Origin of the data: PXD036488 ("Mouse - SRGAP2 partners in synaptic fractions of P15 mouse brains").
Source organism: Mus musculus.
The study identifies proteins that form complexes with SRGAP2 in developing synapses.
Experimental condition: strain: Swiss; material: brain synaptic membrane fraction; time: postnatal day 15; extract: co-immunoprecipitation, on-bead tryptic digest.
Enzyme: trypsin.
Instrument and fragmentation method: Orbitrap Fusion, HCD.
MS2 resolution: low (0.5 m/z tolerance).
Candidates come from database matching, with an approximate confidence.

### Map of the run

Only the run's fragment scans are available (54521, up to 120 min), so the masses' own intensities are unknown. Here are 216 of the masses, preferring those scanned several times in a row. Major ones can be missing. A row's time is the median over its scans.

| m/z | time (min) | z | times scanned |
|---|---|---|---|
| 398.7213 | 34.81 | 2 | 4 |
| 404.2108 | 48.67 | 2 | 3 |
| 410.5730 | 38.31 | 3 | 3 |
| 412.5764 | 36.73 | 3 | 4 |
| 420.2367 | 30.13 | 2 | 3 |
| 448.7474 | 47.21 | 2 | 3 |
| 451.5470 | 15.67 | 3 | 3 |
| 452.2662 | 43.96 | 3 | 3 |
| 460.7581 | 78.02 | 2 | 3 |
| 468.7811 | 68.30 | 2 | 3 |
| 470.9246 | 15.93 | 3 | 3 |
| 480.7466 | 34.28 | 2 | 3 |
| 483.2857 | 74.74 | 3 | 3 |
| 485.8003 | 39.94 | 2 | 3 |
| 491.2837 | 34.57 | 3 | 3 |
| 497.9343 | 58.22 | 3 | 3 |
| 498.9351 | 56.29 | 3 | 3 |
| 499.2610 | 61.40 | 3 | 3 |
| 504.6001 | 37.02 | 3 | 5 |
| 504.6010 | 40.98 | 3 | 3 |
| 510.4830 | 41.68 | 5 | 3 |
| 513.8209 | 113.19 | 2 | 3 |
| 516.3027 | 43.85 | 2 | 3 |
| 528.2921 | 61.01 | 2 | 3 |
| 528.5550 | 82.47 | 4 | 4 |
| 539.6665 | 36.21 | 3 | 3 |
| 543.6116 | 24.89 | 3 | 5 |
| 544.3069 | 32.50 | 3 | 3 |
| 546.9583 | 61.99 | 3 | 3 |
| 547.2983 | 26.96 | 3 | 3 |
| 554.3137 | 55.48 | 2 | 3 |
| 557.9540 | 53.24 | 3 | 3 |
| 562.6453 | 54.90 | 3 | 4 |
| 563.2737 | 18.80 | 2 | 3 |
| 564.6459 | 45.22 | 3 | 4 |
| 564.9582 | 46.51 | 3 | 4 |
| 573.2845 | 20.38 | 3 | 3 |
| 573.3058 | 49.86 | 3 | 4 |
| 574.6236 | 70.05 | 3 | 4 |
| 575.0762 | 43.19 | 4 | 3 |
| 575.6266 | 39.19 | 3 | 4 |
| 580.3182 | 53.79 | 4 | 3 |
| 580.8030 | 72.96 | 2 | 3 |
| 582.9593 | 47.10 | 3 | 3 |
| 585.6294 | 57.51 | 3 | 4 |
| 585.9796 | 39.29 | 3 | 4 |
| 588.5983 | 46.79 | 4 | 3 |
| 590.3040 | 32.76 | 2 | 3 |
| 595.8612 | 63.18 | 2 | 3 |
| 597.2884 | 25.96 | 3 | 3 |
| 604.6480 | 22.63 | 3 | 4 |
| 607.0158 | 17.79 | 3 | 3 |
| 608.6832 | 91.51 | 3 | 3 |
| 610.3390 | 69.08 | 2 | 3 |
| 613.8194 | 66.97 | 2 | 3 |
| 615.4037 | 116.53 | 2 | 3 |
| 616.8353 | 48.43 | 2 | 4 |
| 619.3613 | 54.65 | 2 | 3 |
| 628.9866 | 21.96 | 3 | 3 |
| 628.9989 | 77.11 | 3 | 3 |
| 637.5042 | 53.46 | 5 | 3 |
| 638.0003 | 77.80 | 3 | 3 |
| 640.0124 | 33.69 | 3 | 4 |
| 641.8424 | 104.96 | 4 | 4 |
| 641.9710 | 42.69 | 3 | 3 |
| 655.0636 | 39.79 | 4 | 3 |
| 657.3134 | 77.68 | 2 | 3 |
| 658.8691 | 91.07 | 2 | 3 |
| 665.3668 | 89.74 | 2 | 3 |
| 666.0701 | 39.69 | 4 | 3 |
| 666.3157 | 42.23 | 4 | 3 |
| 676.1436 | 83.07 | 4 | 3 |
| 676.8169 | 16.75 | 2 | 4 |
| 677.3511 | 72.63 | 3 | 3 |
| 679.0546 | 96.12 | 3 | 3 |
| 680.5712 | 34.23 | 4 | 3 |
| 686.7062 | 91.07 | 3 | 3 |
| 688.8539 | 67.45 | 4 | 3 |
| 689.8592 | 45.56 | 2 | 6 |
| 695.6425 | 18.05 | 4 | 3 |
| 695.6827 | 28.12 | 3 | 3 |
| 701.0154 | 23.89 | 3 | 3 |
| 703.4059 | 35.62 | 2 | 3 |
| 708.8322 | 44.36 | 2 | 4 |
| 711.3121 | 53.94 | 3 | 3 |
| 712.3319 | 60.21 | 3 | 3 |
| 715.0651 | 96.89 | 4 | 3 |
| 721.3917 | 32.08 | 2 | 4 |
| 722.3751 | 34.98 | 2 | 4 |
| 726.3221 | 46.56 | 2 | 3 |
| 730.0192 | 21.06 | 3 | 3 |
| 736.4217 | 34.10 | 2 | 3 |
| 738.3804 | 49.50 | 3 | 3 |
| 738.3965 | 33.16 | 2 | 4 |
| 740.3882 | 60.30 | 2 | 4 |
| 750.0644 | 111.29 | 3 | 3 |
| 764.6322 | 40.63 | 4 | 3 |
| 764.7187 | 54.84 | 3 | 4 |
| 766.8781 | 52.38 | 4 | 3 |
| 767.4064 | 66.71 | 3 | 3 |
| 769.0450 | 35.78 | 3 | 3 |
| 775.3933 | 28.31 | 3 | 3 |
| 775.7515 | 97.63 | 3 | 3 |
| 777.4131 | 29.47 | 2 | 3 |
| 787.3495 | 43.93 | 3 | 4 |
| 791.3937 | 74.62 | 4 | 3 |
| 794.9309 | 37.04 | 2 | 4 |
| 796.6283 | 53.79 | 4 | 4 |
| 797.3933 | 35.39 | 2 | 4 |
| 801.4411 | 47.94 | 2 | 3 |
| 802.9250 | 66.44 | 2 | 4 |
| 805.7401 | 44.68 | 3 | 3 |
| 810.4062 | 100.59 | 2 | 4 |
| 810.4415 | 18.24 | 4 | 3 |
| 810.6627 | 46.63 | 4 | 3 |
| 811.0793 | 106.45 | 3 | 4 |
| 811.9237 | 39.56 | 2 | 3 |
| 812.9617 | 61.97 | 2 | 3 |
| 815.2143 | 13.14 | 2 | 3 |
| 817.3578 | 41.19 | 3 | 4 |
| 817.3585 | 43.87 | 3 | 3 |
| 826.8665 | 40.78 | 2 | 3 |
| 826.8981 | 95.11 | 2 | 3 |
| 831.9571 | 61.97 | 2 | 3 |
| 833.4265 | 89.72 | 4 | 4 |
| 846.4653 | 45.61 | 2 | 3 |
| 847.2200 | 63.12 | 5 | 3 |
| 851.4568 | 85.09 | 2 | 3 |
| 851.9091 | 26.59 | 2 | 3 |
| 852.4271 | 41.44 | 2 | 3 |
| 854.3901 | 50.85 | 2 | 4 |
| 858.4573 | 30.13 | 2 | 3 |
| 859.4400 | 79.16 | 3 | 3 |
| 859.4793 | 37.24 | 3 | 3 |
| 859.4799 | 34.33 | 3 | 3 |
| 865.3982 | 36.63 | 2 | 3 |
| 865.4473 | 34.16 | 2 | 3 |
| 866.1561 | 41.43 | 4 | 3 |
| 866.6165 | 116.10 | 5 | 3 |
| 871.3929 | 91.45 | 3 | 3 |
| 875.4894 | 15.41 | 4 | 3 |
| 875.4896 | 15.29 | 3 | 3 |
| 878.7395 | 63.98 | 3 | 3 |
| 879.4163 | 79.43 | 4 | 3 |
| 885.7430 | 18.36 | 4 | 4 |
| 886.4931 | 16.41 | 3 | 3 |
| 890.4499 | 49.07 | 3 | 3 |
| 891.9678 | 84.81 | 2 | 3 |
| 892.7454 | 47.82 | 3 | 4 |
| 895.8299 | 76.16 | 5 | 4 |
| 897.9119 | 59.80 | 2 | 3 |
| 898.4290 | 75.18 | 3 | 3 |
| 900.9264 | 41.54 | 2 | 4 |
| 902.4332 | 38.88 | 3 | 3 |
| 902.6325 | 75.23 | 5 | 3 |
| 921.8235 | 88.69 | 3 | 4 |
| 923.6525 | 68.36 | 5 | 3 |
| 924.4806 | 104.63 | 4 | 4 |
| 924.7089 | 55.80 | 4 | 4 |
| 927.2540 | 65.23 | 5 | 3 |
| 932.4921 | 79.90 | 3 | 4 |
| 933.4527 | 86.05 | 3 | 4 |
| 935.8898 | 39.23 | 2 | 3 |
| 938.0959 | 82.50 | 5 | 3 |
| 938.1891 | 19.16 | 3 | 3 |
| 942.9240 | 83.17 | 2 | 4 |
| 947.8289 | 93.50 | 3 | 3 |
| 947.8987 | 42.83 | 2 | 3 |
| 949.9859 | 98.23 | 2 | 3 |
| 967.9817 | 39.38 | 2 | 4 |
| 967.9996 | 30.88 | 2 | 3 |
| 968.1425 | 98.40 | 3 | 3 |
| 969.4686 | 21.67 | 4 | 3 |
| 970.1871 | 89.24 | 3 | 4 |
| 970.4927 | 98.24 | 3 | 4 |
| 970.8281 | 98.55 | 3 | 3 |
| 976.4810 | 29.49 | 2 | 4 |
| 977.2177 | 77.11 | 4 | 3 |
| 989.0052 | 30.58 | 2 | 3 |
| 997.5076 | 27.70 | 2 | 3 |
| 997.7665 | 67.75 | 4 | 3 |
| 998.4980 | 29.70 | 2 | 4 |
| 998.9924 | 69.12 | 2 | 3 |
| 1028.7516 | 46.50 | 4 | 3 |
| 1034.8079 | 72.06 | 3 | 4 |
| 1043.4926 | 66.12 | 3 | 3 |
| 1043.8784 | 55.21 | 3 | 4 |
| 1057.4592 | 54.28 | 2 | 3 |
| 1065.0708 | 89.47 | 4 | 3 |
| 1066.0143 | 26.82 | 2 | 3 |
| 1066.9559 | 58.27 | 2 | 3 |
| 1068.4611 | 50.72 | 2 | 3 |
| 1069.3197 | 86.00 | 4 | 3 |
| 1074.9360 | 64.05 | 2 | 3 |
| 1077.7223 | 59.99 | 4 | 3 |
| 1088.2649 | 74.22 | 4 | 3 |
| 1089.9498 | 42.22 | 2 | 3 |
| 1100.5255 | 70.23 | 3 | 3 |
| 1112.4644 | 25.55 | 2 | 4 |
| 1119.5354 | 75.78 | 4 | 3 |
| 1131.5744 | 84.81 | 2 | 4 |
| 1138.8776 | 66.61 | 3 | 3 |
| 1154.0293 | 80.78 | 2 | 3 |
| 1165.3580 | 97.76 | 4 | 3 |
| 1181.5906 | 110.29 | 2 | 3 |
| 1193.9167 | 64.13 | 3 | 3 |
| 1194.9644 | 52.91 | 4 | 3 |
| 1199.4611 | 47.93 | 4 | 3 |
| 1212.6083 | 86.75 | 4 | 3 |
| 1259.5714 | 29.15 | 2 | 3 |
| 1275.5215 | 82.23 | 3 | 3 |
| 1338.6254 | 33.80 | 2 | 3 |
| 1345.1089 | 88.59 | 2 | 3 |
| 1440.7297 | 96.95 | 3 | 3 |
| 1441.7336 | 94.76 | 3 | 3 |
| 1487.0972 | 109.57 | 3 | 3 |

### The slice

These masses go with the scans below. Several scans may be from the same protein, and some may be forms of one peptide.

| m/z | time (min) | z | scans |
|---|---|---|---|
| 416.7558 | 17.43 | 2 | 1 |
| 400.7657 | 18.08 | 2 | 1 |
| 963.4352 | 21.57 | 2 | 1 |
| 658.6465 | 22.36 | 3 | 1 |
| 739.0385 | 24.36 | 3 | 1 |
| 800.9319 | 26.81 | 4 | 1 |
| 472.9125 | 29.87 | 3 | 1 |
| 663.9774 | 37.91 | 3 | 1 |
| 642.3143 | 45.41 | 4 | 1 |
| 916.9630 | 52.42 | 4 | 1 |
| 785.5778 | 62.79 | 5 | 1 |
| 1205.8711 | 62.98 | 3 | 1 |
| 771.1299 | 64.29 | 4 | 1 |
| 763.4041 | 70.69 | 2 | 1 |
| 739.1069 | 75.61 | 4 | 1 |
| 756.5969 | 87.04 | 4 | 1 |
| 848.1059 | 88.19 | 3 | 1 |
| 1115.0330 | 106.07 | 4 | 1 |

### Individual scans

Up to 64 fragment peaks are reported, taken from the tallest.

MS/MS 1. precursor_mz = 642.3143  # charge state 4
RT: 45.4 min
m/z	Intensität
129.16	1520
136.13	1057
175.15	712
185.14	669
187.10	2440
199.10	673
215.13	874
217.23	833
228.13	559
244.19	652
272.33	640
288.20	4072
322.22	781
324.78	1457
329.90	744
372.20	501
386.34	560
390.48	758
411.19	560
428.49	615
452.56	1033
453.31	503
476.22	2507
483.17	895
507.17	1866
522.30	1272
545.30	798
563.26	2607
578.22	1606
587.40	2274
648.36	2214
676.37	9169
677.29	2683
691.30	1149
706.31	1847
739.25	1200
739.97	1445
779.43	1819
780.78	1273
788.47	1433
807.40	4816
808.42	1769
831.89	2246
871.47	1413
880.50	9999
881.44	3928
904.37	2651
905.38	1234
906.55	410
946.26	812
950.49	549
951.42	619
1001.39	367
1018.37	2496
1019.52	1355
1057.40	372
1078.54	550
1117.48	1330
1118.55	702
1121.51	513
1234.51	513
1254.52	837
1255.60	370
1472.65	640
Peptide call: FRASTIMPSSSFHVNPTSSEDLR 99%
Annotation: 175.15 [y1]; 288.20 [y2]; 706.31 [y6]; 904.37 [y8]; 1018.37 [y9]; 1117.48 [y10]; 1254.52 [y11]; 788.47 [y14 2+]; 946.26 [y17 2+]; 563.26 [b5]; 676.37 [b6]; 1078.54 [b10]; 1001.39 [y9-NH3]; 545.30 [b5-H2O]; 452.56 [y8 2+ or b8 2+]; 587.40 [y16 3+ or b16 3+]; 779.43 [a7 or y14-H2O 2+]; 807.40 [y7 or b7]; 831.89 [y15 2+ or b15 2+]; 871.47 [b16-H2O 2+ or y16-H2O 2+]; 880.50 [y16 2+ or b16 2+]; 677.29 [b6 isotope]; 905.38 [y8 isotope]; 1019.52 [y9 isotope]; 1118.55 [y10 isotope]; 1255.60 [y11 isotope]

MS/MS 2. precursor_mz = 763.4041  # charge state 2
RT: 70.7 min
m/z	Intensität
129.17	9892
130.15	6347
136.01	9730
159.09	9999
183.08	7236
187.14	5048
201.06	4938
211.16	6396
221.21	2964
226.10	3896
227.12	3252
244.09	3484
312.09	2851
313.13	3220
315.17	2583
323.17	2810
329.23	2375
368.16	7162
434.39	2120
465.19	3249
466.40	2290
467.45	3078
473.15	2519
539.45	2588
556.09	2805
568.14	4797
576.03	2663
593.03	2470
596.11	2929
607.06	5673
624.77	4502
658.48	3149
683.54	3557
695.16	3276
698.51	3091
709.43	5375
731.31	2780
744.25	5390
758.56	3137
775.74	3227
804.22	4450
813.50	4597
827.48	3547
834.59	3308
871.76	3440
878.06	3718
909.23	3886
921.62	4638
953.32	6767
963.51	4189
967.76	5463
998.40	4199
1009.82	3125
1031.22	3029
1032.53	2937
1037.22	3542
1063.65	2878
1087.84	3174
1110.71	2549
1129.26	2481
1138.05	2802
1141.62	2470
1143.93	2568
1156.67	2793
Peptide call: no peptide assigned

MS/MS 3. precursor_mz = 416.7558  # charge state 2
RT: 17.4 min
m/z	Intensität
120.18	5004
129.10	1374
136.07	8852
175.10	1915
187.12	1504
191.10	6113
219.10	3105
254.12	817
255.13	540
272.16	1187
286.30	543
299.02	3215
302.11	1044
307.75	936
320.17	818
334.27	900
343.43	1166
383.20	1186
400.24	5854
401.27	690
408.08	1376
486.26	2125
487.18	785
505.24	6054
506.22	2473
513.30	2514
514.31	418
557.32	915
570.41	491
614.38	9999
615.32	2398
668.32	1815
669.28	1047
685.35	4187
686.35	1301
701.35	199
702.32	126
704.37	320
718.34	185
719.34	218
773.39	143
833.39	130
Peptide call: FATLPRK 90%
Annotation: 400.24 [y3]; 513.30 [y4]; 614.38 [y5]; 307.75 [y5 2+]; 685.35 [y6]; 343.43 [y6 2+]; 219.10 [b2]; 320.17 [b3]; 129.10 [y1-H2O]; 286.30 [y2-NH3]; 383.20 [y3-NH3]; 334.27 [y6-H2O 2+]; 302.11 [b3-H2O]; 668.32 [b6-H2O]; 191.10 [a2]; 401.27 [y3 isotope]; 514.31 [y4 isotope]; 615.32 [y5 isotope]; 669.28 [b6-H2O isotope]

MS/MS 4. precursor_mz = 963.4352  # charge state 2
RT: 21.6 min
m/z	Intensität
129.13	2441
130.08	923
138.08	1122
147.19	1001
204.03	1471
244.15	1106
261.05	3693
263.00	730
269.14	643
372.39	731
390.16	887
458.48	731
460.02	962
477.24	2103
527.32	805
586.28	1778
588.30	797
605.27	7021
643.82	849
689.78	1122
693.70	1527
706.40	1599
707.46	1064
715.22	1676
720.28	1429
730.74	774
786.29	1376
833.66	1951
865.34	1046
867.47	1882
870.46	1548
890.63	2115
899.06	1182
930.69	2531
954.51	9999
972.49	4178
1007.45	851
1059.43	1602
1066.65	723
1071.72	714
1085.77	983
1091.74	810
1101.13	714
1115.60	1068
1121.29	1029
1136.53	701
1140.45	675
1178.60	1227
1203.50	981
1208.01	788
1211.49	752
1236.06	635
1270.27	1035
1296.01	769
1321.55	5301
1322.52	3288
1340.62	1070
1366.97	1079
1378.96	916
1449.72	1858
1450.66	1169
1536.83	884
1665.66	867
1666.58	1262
Peptide call: GKERDEAWSFDGASENK 99%
Annotation: 147.19 [y1]; 261.05 [y2]; 390.16 [y3]; 477.24 [y4]; 605.27 [y6]; 720.28 [y7]; 867.47 [y8]; 1140.45 [y10]; 1211.49 [y11]; 1340.62 [y12]; 586.28 [b5]; 715.22 [b6]; 786.29 [b7]; 972.49 [b8]; 1059.43 [b9]; 1321.55 [b11]; 689.78 [b12 2+]; 1449.72 [b13]; 1536.83 [b14]; 1665.66 [b15]; 890.63 [b16 2+]; 129.13 [y1-H2O]; 244.15 [y2-NH3]; 372.39 [y3-H2O]; 588.30 [y6-NH3]; 1322.52 [b11 isotope]; 1450.66 [b13 isotope]

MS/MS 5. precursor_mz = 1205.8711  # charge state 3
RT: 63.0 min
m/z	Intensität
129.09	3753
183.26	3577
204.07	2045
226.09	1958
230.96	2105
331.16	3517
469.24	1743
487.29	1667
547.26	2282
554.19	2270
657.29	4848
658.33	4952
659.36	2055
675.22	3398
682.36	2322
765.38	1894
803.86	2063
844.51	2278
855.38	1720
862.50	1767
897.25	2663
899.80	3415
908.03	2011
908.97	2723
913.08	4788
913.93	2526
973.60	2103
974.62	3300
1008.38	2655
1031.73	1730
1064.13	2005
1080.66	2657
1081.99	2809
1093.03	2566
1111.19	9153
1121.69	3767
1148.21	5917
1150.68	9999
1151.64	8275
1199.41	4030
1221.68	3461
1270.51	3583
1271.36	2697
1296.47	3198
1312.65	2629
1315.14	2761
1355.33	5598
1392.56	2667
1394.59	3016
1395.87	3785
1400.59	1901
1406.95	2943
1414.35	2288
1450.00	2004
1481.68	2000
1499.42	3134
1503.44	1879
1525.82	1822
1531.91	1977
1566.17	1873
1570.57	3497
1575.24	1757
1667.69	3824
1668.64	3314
Peptide call: KSDGVFSDTSSAIVPSTHMPDANPEFSSGEMQMK via the M+1 peak 25%; else KSDGVFSDTSSAIVPSTHMPDAN(+0.98)PEFSSGEMQMK 5%
Annotation under the best match: 204.07 [y3 2+]; 897.25 [y8]; 1270.51 [y11]; 1570.57 [y14]; 1667.69 [y15]; 1111.19 [y20 2+]; 1296.47 [y24 2+]; 331.16 [b3]; 487.29 [b5]; 1394.59 [b14]; 908.97 [b18 2+]; 974.62 [b19 2+]; 682.36 [b20 3+]; 1080.66 [b21 2+]; 1221.68 [b24 2+]; 129.09 [y1-H2O]; 469.24 [b5-H2O or b9 2+]; 899.80 [y16 2+ or b18-H2O 2+]; 1199.41 [p-H2O 3+]; 1271.36 [y11 isotope]; 1668.64 [y15 isotope]

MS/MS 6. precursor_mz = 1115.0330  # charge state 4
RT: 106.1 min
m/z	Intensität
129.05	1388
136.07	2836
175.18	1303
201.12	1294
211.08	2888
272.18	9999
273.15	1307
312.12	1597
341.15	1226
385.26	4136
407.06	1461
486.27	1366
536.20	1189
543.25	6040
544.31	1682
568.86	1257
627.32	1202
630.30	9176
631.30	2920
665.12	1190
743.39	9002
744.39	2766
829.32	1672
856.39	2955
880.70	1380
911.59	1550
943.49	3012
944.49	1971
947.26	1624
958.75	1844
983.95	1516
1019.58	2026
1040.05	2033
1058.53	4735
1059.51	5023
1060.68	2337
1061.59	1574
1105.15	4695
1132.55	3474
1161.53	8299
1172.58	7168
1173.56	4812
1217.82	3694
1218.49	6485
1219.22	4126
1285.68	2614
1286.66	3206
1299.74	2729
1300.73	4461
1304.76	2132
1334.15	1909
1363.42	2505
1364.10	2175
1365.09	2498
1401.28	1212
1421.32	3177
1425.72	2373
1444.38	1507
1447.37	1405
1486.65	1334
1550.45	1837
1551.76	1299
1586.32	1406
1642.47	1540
Peptide call: DSEENKENLMLSSELKDDMLLYQDEEALNDSIISGTLPR via the M+2 peak 65%; else DSEEN(+0.98)KENLMLSSELKDDMLLYQDEEALNDSIISGTLPR via the M+1 peak 10%; else DSEENKEN(+0.98)LMLSSELKDDMLLYQDEEALNDSIISGTLPR via the M+1 peak 10%; else DSEENKENLMLSSELKDDMLLYQDEEALN(+0.98)DSIISGTLPR via the M+1 peak 5%
Annotation under the best match: 175.18 [y1]; 272.18 [y2]; 385.26 [y3]; 486.27 [y4]; 543.25 [y5]; 630.30 [y6]; 743.39 [y7]; 856.39 [y8]; 943.49 [y9]; 1058.53 [y10]; 1172.58 [y11]; 1285.68 [y12]; 1304.76 [y23 2+]; 1447.37 [y38 3+]; 1059.51 [b9]; 1105.15 [b19 2+]; 1161.53 [b20 2+]; 1218.49 [b21 2+]; 1299.74 [b22 2+]; 1363.42 [b23 2+]; 1421.32 [b24 2+]; 1550.45 [b26 2+]; 1642.47 [b28 2+]; 136.07 [immonium Y]; 544.31 [y5 isotope]; 631.30 [y6 isotope]; 744.39 [y7 isotope]; 944.49 [y9 isotope]; 1060.68 [b9 isotope]; 1173.56 [y11 isotope]

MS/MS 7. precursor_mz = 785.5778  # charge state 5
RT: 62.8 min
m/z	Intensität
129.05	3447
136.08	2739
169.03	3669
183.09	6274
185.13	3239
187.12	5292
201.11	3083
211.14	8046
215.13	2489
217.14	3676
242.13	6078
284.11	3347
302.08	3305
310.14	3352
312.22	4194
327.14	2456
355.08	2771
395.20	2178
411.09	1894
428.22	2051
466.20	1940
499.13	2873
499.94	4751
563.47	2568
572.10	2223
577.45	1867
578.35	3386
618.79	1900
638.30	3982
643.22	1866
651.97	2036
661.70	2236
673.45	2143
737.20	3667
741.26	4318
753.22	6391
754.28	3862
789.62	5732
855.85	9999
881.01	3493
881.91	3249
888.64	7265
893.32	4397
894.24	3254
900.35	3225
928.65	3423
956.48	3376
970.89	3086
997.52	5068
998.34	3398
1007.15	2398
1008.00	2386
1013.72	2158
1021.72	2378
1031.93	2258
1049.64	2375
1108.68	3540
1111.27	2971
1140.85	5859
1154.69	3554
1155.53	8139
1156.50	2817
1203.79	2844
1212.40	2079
Peptide call: ASTIMPSSSFHVNPTSSEDLRKIPDNNPFDATAGYR via the M+1 peak 15%; else ASTIMPSSSFHVN(+0.98)PTSSEDLRKIPDNNPFDATAGYR 10%
Annotation under the best match: 395.20 [y3]; 466.20 [y4]; 638.30 [y6]; 753.22 [y7]; 900.35 [y8]; 997.52 [y9]; 499.13 [y9 2+]; 1111.27 [y10]; 1031.93 [y18 2+]; 789.62 [y21 3+]; 1140.85 [y31 3+]; 355.08 [b4-H2O]; 136.08 [immonium Y]; 754.28 [y7 isotope]; 998.34 [y9 isotope]

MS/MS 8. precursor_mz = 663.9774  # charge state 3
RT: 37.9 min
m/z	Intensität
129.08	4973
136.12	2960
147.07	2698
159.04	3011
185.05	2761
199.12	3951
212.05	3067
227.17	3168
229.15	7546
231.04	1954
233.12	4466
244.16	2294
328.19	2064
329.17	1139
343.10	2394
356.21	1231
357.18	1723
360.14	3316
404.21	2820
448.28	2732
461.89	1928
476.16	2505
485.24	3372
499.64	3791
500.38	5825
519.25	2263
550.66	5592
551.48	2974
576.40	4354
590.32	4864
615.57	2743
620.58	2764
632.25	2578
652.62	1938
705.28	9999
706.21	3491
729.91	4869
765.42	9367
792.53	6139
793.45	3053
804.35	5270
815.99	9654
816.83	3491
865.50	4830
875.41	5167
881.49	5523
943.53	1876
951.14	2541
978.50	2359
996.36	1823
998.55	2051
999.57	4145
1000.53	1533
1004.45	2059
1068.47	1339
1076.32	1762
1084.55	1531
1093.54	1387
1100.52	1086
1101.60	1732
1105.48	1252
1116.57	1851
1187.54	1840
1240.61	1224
Peptide call: NNMTASMFDLSMKDKTR 99%
Annotation: 404.21 [y3]; 519.25 [y4]; 865.50 [y7]; 978.50 [y8]; 1093.54 [y9]; 1240.61 [y10]; 729.91 [y12 2+]; 765.42 [y13 2+]; 815.99 [y14 2+]; 881.49 [y15 2+]; 229.15 [b2]; 360.14 [b3]; 343.10 [b3-NH3]

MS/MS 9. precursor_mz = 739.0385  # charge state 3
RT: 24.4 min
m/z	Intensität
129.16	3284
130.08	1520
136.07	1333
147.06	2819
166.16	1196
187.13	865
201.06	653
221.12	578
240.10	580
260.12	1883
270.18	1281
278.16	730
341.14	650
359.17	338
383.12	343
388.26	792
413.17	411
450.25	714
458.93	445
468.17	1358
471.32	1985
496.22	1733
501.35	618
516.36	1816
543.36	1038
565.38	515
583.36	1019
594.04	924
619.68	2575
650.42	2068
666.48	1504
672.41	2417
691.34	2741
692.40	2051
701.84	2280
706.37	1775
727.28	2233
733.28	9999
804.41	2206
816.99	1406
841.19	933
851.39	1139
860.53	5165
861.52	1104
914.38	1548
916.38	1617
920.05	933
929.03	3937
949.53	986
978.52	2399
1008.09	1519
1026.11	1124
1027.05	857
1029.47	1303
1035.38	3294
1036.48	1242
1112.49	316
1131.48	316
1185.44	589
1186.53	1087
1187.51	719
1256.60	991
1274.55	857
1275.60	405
Peptide call: LSSAHSMSDLTGSHLSSEKLK 99%
Annotation: 147.06 [y1]; 260.12 [y2]; 388.26 [y3]; 691.34 [y6]; 804.41 [y7]; 543.36 [y10 2+]; 1186.53 [y11]; 650.42 [y12 2+]; 501.35 [y14 3+]; 816.99 [y15 2+]; 860.53 [y16 2+]; 929.03 [y17 2+]; 619.68 [y17 3+]; 1008.09 [y19 2+]; 672.41 [y19 3+]; 201.06 [b2]; 359.17 [b4]; 496.22 [b5]; 583.36 [b6]; 916.38 [b9]; 458.93 [b9 2+]; 1029.47 [b10]; 1187.51 [b12]; 1274.55 [b13]; 706.37 [b14 2+]; 914.38 [b18 2+]; 978.52 [b19 2+]; 1035.38 [b20 2+]; 129.16 [y1-H2O]; 851.39 [y16-H2O 2+]; 920.05 [y17-H2O 2+]; 270.18 [b3-H2O]; 341.14 [b4-H2O]; 1112.49 [b11-H2O]; 1026.11 [b20-H2O 2+]; 468.17 [a5]; 471.32 [y8 2+ or b14 3+]; 594.04 [y11 2+ or b12 2+]; 733.28 [p-H2O 3+]; 1275.60 [b13 isotope]

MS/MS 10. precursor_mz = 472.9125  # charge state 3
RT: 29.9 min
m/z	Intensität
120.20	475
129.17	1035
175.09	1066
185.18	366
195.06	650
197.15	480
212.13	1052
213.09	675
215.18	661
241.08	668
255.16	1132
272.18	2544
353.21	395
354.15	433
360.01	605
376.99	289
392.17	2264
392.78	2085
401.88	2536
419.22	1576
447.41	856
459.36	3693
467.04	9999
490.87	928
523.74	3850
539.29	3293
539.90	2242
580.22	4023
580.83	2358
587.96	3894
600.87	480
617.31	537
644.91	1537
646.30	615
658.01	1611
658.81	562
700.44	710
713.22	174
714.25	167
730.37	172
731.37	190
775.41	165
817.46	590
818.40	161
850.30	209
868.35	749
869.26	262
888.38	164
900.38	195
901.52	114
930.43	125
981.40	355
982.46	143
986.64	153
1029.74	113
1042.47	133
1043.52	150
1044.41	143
Peptide call: QELEDRNIFPR 99%
Annotation: 175.09 [y1]; 272.18 [y2]; 419.22 [y3]; 646.30 [y5]; 401.88 [y6 2+]; 459.36 [y7 2+]; 523.74 [y8 2+]; 580.22 [y9 2+]; 644.91 [y10 2+]; 255.16 [y2-NH3]; 241.08 [b2-NH3]; 353.21 [b3-H2O]; 354.15 [b3-NH3]; 868.35 [b7-NH3]; 981.40 [b8-NH3]; 490.87 [b8-H2O 2+]; 467.04 [p-H2O 3+]; 120.20 [immonium F]; 869.26 [b7-NH3 isotope]; 982.46 [b8-NH3 isotope]

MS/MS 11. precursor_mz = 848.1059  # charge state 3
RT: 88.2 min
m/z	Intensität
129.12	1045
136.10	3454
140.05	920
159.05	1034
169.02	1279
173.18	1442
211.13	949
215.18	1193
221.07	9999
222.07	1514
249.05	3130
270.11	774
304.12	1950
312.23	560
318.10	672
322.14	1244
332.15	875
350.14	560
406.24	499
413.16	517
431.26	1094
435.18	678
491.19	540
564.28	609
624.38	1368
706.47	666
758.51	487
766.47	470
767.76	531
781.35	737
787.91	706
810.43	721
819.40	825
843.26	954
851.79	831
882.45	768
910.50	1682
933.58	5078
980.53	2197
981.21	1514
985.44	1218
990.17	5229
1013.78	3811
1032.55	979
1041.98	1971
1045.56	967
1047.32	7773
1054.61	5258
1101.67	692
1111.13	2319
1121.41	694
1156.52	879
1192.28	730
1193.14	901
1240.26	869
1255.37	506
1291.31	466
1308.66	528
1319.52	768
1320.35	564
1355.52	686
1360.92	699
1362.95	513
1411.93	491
Peptide call: ASYLEIYQEEIRDLLSKDQTK 99%
Annotation: 491.19 [y4]; 706.47 [y6]; 819.40 [y7]; 1047.32 [y9]; 787.91 [y13 2+]; 851.79 [y14 2+]; 933.58 [y15 2+]; 990.17 [y16 2+]; 1054.61 [y17 2+]; 1111.13 [y18 2+]; 159.05 [b2]; 322.14 [b3]; 435.18 [b4]; 564.28 [b5]; 129.12 [y1-H2O]; 981.21 [y16-H2O 2+]; 1045.56 [y17-H2O 2+]; 304.12 [b3-H2O]; 136.10 [immonium Y]

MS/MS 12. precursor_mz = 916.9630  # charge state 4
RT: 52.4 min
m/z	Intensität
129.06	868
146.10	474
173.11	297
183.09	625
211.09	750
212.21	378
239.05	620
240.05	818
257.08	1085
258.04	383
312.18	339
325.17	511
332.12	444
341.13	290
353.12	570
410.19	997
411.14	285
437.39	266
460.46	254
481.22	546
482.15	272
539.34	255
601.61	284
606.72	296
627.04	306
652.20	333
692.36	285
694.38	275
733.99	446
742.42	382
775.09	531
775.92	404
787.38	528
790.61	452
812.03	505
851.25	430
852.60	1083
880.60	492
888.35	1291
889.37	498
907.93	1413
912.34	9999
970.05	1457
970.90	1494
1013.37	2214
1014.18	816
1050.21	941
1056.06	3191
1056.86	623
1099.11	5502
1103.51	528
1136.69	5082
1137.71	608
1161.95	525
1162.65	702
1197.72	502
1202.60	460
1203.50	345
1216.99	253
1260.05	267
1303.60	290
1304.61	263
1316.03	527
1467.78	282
Peptide call: QQIGAQEGGPFRAPSVETMVLYTGEKPSEKDQGK via the M+2 peak 98%
Annotation: 332.12 [y3]; 888.35 [y8]; 1202.60 [y11]; 1303.60 [y12]; 733.99 [y13 2+]; 790.61 [y14 2+]; 1197.72 [y22 2+]; 1013.37 [y28 3+]; 1056.06 [y29 3+]; 1136.69 [y32 3+]; 257.08 [b2]; 1099.11 [b21 2+]; 239.05 [b2-H2O]; 240.05 [b2-NH3]; 410.19 [b4-NH3]; 481.22 [b5-NH3]; 129.06 [y1-H2O or b2 2+]; 1050.21 [y29-H2O 3+ or y29-NH3 3+]; 912.34 [p-H2O 4+]; 411.14 [b4-NH3 isotope]; 889.37 [y8 isotope]; 1203.50 [y11 isotope]; 1304.61 [y12 isotope]

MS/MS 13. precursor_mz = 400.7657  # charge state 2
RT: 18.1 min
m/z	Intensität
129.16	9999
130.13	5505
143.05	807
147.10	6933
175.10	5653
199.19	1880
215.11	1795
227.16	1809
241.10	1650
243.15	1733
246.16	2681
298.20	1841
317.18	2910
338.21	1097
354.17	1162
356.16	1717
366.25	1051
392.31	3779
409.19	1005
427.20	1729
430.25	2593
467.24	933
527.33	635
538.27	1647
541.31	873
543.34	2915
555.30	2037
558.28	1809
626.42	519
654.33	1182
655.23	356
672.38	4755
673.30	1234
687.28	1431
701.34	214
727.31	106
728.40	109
Peptide call: KELLAVK 99%
Annotation: 147.10 [y1]; 246.16 [y2]; 317.18 [y3]; 430.25 [y4]; 543.34 [y5]; 672.38 [y6]; 555.30 [b5]; 654.33 [b6]; 129.16 [y1-H2O]; 241.10 [b2-NH3]; 354.17 [b3-NH3]; 467.24 [b4-NH3]; 538.27 [b5-NH3]; 527.33 [a5]; 626.42 [a6]; 655.23 [b6 isotope]; 673.30 [y6 isotope]

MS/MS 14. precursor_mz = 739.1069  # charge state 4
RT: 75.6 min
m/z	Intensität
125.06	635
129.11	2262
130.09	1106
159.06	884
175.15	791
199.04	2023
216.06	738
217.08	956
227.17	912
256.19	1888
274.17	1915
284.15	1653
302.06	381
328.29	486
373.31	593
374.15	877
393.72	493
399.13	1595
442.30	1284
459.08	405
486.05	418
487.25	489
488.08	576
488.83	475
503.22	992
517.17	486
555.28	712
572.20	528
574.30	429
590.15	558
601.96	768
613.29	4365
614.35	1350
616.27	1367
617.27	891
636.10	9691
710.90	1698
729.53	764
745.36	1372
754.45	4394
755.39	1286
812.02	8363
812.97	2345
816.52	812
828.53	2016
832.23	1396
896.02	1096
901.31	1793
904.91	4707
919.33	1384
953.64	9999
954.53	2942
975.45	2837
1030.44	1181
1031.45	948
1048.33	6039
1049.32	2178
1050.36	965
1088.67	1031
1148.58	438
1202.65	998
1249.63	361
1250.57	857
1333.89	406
Peptide call: KNPFEESSEPWDSSMNLFSKPIEVR 99%
Annotation: 175.15 [y1]; 274.17 [y2]; 613.29 [y5]; 828.53 [y7]; 975.45 [y8]; 488.08 [y8 2+]; 1088.67 [y9]; 1202.65 [y10]; 601.96 [y10 2+]; 1333.89 [y11]; 710.90 [y12 2+]; 754.45 [y13 2+]; 503.22 [y13 3+]; 812.02 [y14 2+]; 904.91 [y15 2+]; 953.64 [y16 2+]; 636.10 [y16 3+]; 487.25 [b4]; 616.27 [b5]; 745.36 [b6]; 373.31 [b6 2+]; 832.23 [b7]; 919.33 [b8]; 1048.33 [b9]; 256.19 [y2-H2O]; 896.02 [y15-H2O 2+]; 901.31 [b8-H2O]; 1030.44 [b9-H2O]; 159.06 [immonium W]; 614.35 [y5 isotope]; 1031.45 [b9-H2O isotope]; 1049.32 [b9 isotope]

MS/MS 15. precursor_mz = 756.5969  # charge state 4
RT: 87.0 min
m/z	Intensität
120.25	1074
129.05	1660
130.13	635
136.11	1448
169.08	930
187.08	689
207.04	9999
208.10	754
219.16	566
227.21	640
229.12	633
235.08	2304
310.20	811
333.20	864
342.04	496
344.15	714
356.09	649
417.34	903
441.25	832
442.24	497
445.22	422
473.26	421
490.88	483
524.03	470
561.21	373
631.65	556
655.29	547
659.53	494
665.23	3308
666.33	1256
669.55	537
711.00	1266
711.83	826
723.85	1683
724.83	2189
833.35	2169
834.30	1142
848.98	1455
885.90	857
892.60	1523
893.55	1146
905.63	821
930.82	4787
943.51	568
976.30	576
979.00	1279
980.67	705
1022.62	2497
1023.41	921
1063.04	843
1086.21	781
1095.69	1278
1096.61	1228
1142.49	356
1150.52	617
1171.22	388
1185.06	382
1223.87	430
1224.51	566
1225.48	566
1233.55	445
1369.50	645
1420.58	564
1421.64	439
Peptide call: SFLDDFESKYSFHPVEDFPAPEEYK 99%
Annotation: 310.20 [y2]; 665.23 [y5]; 333.20 [y5 2+]; 833.35 [y7]; 417.34 [y7 2+]; 490.88 [y8 2+]; 1224.51 [y10]; 1420.58 [y12]; 711.00 [y12 2+]; 1150.52 [y19 2+]; 930.82 [y23 3+]; 235.08 [b2]; 1022.62 [b17 2+]; 905.63 [b23 3+]; 129.05 [y1-H2O]; 445.22 [b4-H2O]; 724.83 [b12-H2O 2+]; 207.04 [a2]; 136.11 [immonium Y]; 666.33 [y5 isotope]; 834.30 [y7 isotope]; 1421.64 [y12 isotope]

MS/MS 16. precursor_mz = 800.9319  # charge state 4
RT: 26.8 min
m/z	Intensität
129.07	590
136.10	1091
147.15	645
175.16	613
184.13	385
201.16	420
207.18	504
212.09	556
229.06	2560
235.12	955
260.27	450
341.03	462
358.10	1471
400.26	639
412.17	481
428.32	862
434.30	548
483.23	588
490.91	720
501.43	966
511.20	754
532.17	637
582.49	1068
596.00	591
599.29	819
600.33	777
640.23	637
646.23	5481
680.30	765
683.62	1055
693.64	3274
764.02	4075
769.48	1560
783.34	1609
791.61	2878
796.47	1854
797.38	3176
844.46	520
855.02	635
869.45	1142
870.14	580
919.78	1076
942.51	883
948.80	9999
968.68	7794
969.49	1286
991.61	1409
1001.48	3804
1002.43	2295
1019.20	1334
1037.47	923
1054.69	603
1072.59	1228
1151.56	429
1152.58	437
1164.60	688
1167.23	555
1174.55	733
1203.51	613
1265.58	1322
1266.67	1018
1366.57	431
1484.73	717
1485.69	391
Peptide call: NNEPALRGQLATPTGSPHVTTVHRPLPPSR 99%
Annotation: 175.16 [y1]; 797.38 [y14 2+]; 869.45 [y16 2+]; 919.78 [y17 2+]; 968.68 [y18 2+]; 646.23 [y18 3+]; 1019.20 [y19 2+]; 1054.69 [y20 2+]; 1203.51 [y23 2+]; 855.02 [y24 3+]; 948.80 [y27 3+]; 991.61 [y28 3+]; 229.06 [b2]; 358.10 [b3]; 490.91 [b9 2+]; 1164.60 [b11]; 1265.58 [b12]; 212.09 [b2-NH3]; 201.16 [a2]; 796.47 [p-H2O 4+]; 1266.67 [b12 isotope]

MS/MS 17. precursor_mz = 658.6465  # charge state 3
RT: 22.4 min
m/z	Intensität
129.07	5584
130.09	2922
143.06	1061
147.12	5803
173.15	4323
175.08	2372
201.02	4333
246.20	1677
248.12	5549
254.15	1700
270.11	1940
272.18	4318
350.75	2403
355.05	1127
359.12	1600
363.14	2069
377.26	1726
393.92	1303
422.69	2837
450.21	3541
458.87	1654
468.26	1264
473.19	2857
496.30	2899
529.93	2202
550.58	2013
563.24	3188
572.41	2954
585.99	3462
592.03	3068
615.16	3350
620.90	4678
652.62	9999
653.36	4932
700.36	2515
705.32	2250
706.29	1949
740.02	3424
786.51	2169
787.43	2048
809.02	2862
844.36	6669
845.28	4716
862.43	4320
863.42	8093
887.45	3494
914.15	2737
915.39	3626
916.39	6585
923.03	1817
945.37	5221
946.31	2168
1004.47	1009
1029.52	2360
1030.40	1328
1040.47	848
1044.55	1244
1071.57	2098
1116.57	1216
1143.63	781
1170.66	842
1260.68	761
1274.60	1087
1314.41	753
Against scan 9, this peptide measures about 241.18 Da lighter. The peaks in common include scan 9's b2, b4, b5, b9, b9 2+, b10, b13 and y1. Moved by the same mass, divided by the ion's charge: that scan's y6 to 450.21 (y4 here), y7 to 563.24 (y5 here), y10 2+ to 422.69 (y8 2+ here), y11 to 945.37 (y9 here), y12 2+ to 529.93 (y10 2+ here).
Peptide call: LSSAHSMSDLTGSHLSSEK 99%
Annotation: 147.12 [y1]; 363.14 [y3]; 450.21 [y4]; 563.24 [y5]; 700.36 [y6]; 350.75 [y6 2+]; 844.36 [y8]; 422.69 [y8 2+]; 945.37 [y9]; 473.19 [y9 2+]; 529.93 [y10 2+]; 1260.68 [y12]; 740.02 [y14 2+]; 887.45 [y17 2+]; 592.03 [y17 3+]; 620.90 [y18 3+]; 201.02 [b2]; 359.12 [b4]; 496.30 [b5]; 916.39 [b9]; 458.87 [b9 2+]; 1029.52 [b10]; 1274.60 [b13]; 129.07 [y1-H2O]; 1040.47 [y10-H2O]; 270.11 [b3-H2O]; 173.15 [a2]; 652.62 [p-H2O 3+]; 946.31 [y9 isotope]; 1030.40 [b10 isotope]

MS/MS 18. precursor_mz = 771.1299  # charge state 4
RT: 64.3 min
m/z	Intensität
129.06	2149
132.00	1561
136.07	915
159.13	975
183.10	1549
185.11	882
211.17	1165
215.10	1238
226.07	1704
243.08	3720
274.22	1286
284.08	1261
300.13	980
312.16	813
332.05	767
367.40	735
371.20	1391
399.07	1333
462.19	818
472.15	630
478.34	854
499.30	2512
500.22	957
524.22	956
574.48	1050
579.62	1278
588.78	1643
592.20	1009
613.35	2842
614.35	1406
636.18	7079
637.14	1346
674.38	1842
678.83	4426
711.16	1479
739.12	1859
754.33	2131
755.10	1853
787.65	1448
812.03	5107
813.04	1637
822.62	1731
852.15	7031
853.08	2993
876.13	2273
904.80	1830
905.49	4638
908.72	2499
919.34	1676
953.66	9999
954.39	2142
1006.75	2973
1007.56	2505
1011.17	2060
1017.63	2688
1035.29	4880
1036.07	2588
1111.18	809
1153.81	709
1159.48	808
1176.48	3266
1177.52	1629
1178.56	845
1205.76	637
Compared with scan 14, this peptide measures about 128.09 Da heavier. Recurring here: scan 14's y2, y5, y12 2+, y13 2+, y14 2+, y16 2+ and y16 3+. Moved by the same mass: scan 14's b9 to 1176.48 (b10 here).
Peptide call: KKNPFEESSEPWDSSMNLFSKPIEVR 90%
Annotation: 274.22 [y2]; 613.35 [y5]; 711.16 [y12 2+]; 754.33 [y13 2+]; 812.03 [y14 2+]; 953.66 [y16 2+]; 636.18 [y16 3+]; 129.06 [b2 2+]; 371.20 [b3]; 524.22 [b9 2+]; 1176.48 [b10]; 588.78 [b10 2+]; 499.30 [y4-NH3]; 1159.48 [b10-NH3]; 904.80 [y23 3+ or y15 2+]; 159.13 [immonium W]; 500.22 [y4-NH3 isotope]; 614.35 [y5 isotope]; 1177.52 [b10 isotope]

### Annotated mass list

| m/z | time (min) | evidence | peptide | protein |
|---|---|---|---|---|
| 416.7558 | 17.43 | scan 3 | FATLPRK | Rab11fip2 (or a close relative) |
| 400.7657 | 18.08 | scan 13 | KELLAVK | Phactr3 |
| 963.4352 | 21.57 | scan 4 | GKERDEAWSFDGASENK | Phactr3 |
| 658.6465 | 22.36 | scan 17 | LSSAHSMSDLTGSHLSSEK | Rab11fip2 |
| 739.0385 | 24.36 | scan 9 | LSSAHSMSDLTGSHLSSEKLK | Rab11fip2 |
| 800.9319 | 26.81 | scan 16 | NNEPALRGQLATPTGSPHVTTVHRPLPPSR | Phactr3 |
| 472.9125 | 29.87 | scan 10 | QELEDRNIFPR | Phactr3 |
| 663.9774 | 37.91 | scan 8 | NNMTASMFDLSMKDKTR | Rab11fip2 |
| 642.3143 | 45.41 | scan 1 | FRASTIMPSSSFHVNPTSSEDLR | Rab11fip2 |
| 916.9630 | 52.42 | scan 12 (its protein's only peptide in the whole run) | QQIGAQEGGPFRAPSVETMVLYTGEKPSEKDQGK via the M+2 peak | Mrpl32 (rests on one peptide) |
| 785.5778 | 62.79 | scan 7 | ASTIMPSSSFHVNPTSSEDLRKIPDNNPFDATAGYR via the M+1 peak (only a guess) | Rab11fip2, if the peptide is right |
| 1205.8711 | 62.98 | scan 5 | KSDGVFSDTSSAIVPSTHMPDANPEFSSGEMQMK via the M+1 peak (only a guess) | Rab11fip2, if the peptide is right |
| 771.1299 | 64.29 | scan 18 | KKNPFEESSEPWDSSMNLFSKPIEVR | Rab11fip2 |
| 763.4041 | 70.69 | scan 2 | unassigned | - |
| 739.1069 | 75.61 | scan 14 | KNPFEESSEPWDSSMNLFSKPIEVR | Rab11fip2 |
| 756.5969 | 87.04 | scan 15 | SFLDDFESKYSFHPVEDFPAPEEYK | Wipf2 |
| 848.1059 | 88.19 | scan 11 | ASYLEIYQEEIRDLLSKDQTK | Kif3b |
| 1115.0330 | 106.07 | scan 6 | DSEENKENLMLSSELKDDMLLYQDEEALNDSIISGTLPR via the M+2 peak (uncertain) | Phactr3 |

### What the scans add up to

- Scans 1, 3, 8, 9, 14, 17 and 18: 7 peptides of Rab11 family-interacting protein 2 (Rab11fip2, G3XA57). These scans cover residues 145-161, 222-242, 315-346 and 412-434 of its 512 residues. 1 of the peptides could also come from a close relative. Scans 5 and 7 may belong here too.
- Scans 4, 6, 10, 13 and 16: 5 peptides of Phosphatase and actin regulator 3 (Phactr3, Q8BYK5). These scans cover residues 262-291, 335-351, 357-395, 399-405 and 413-423 of its 558 residues.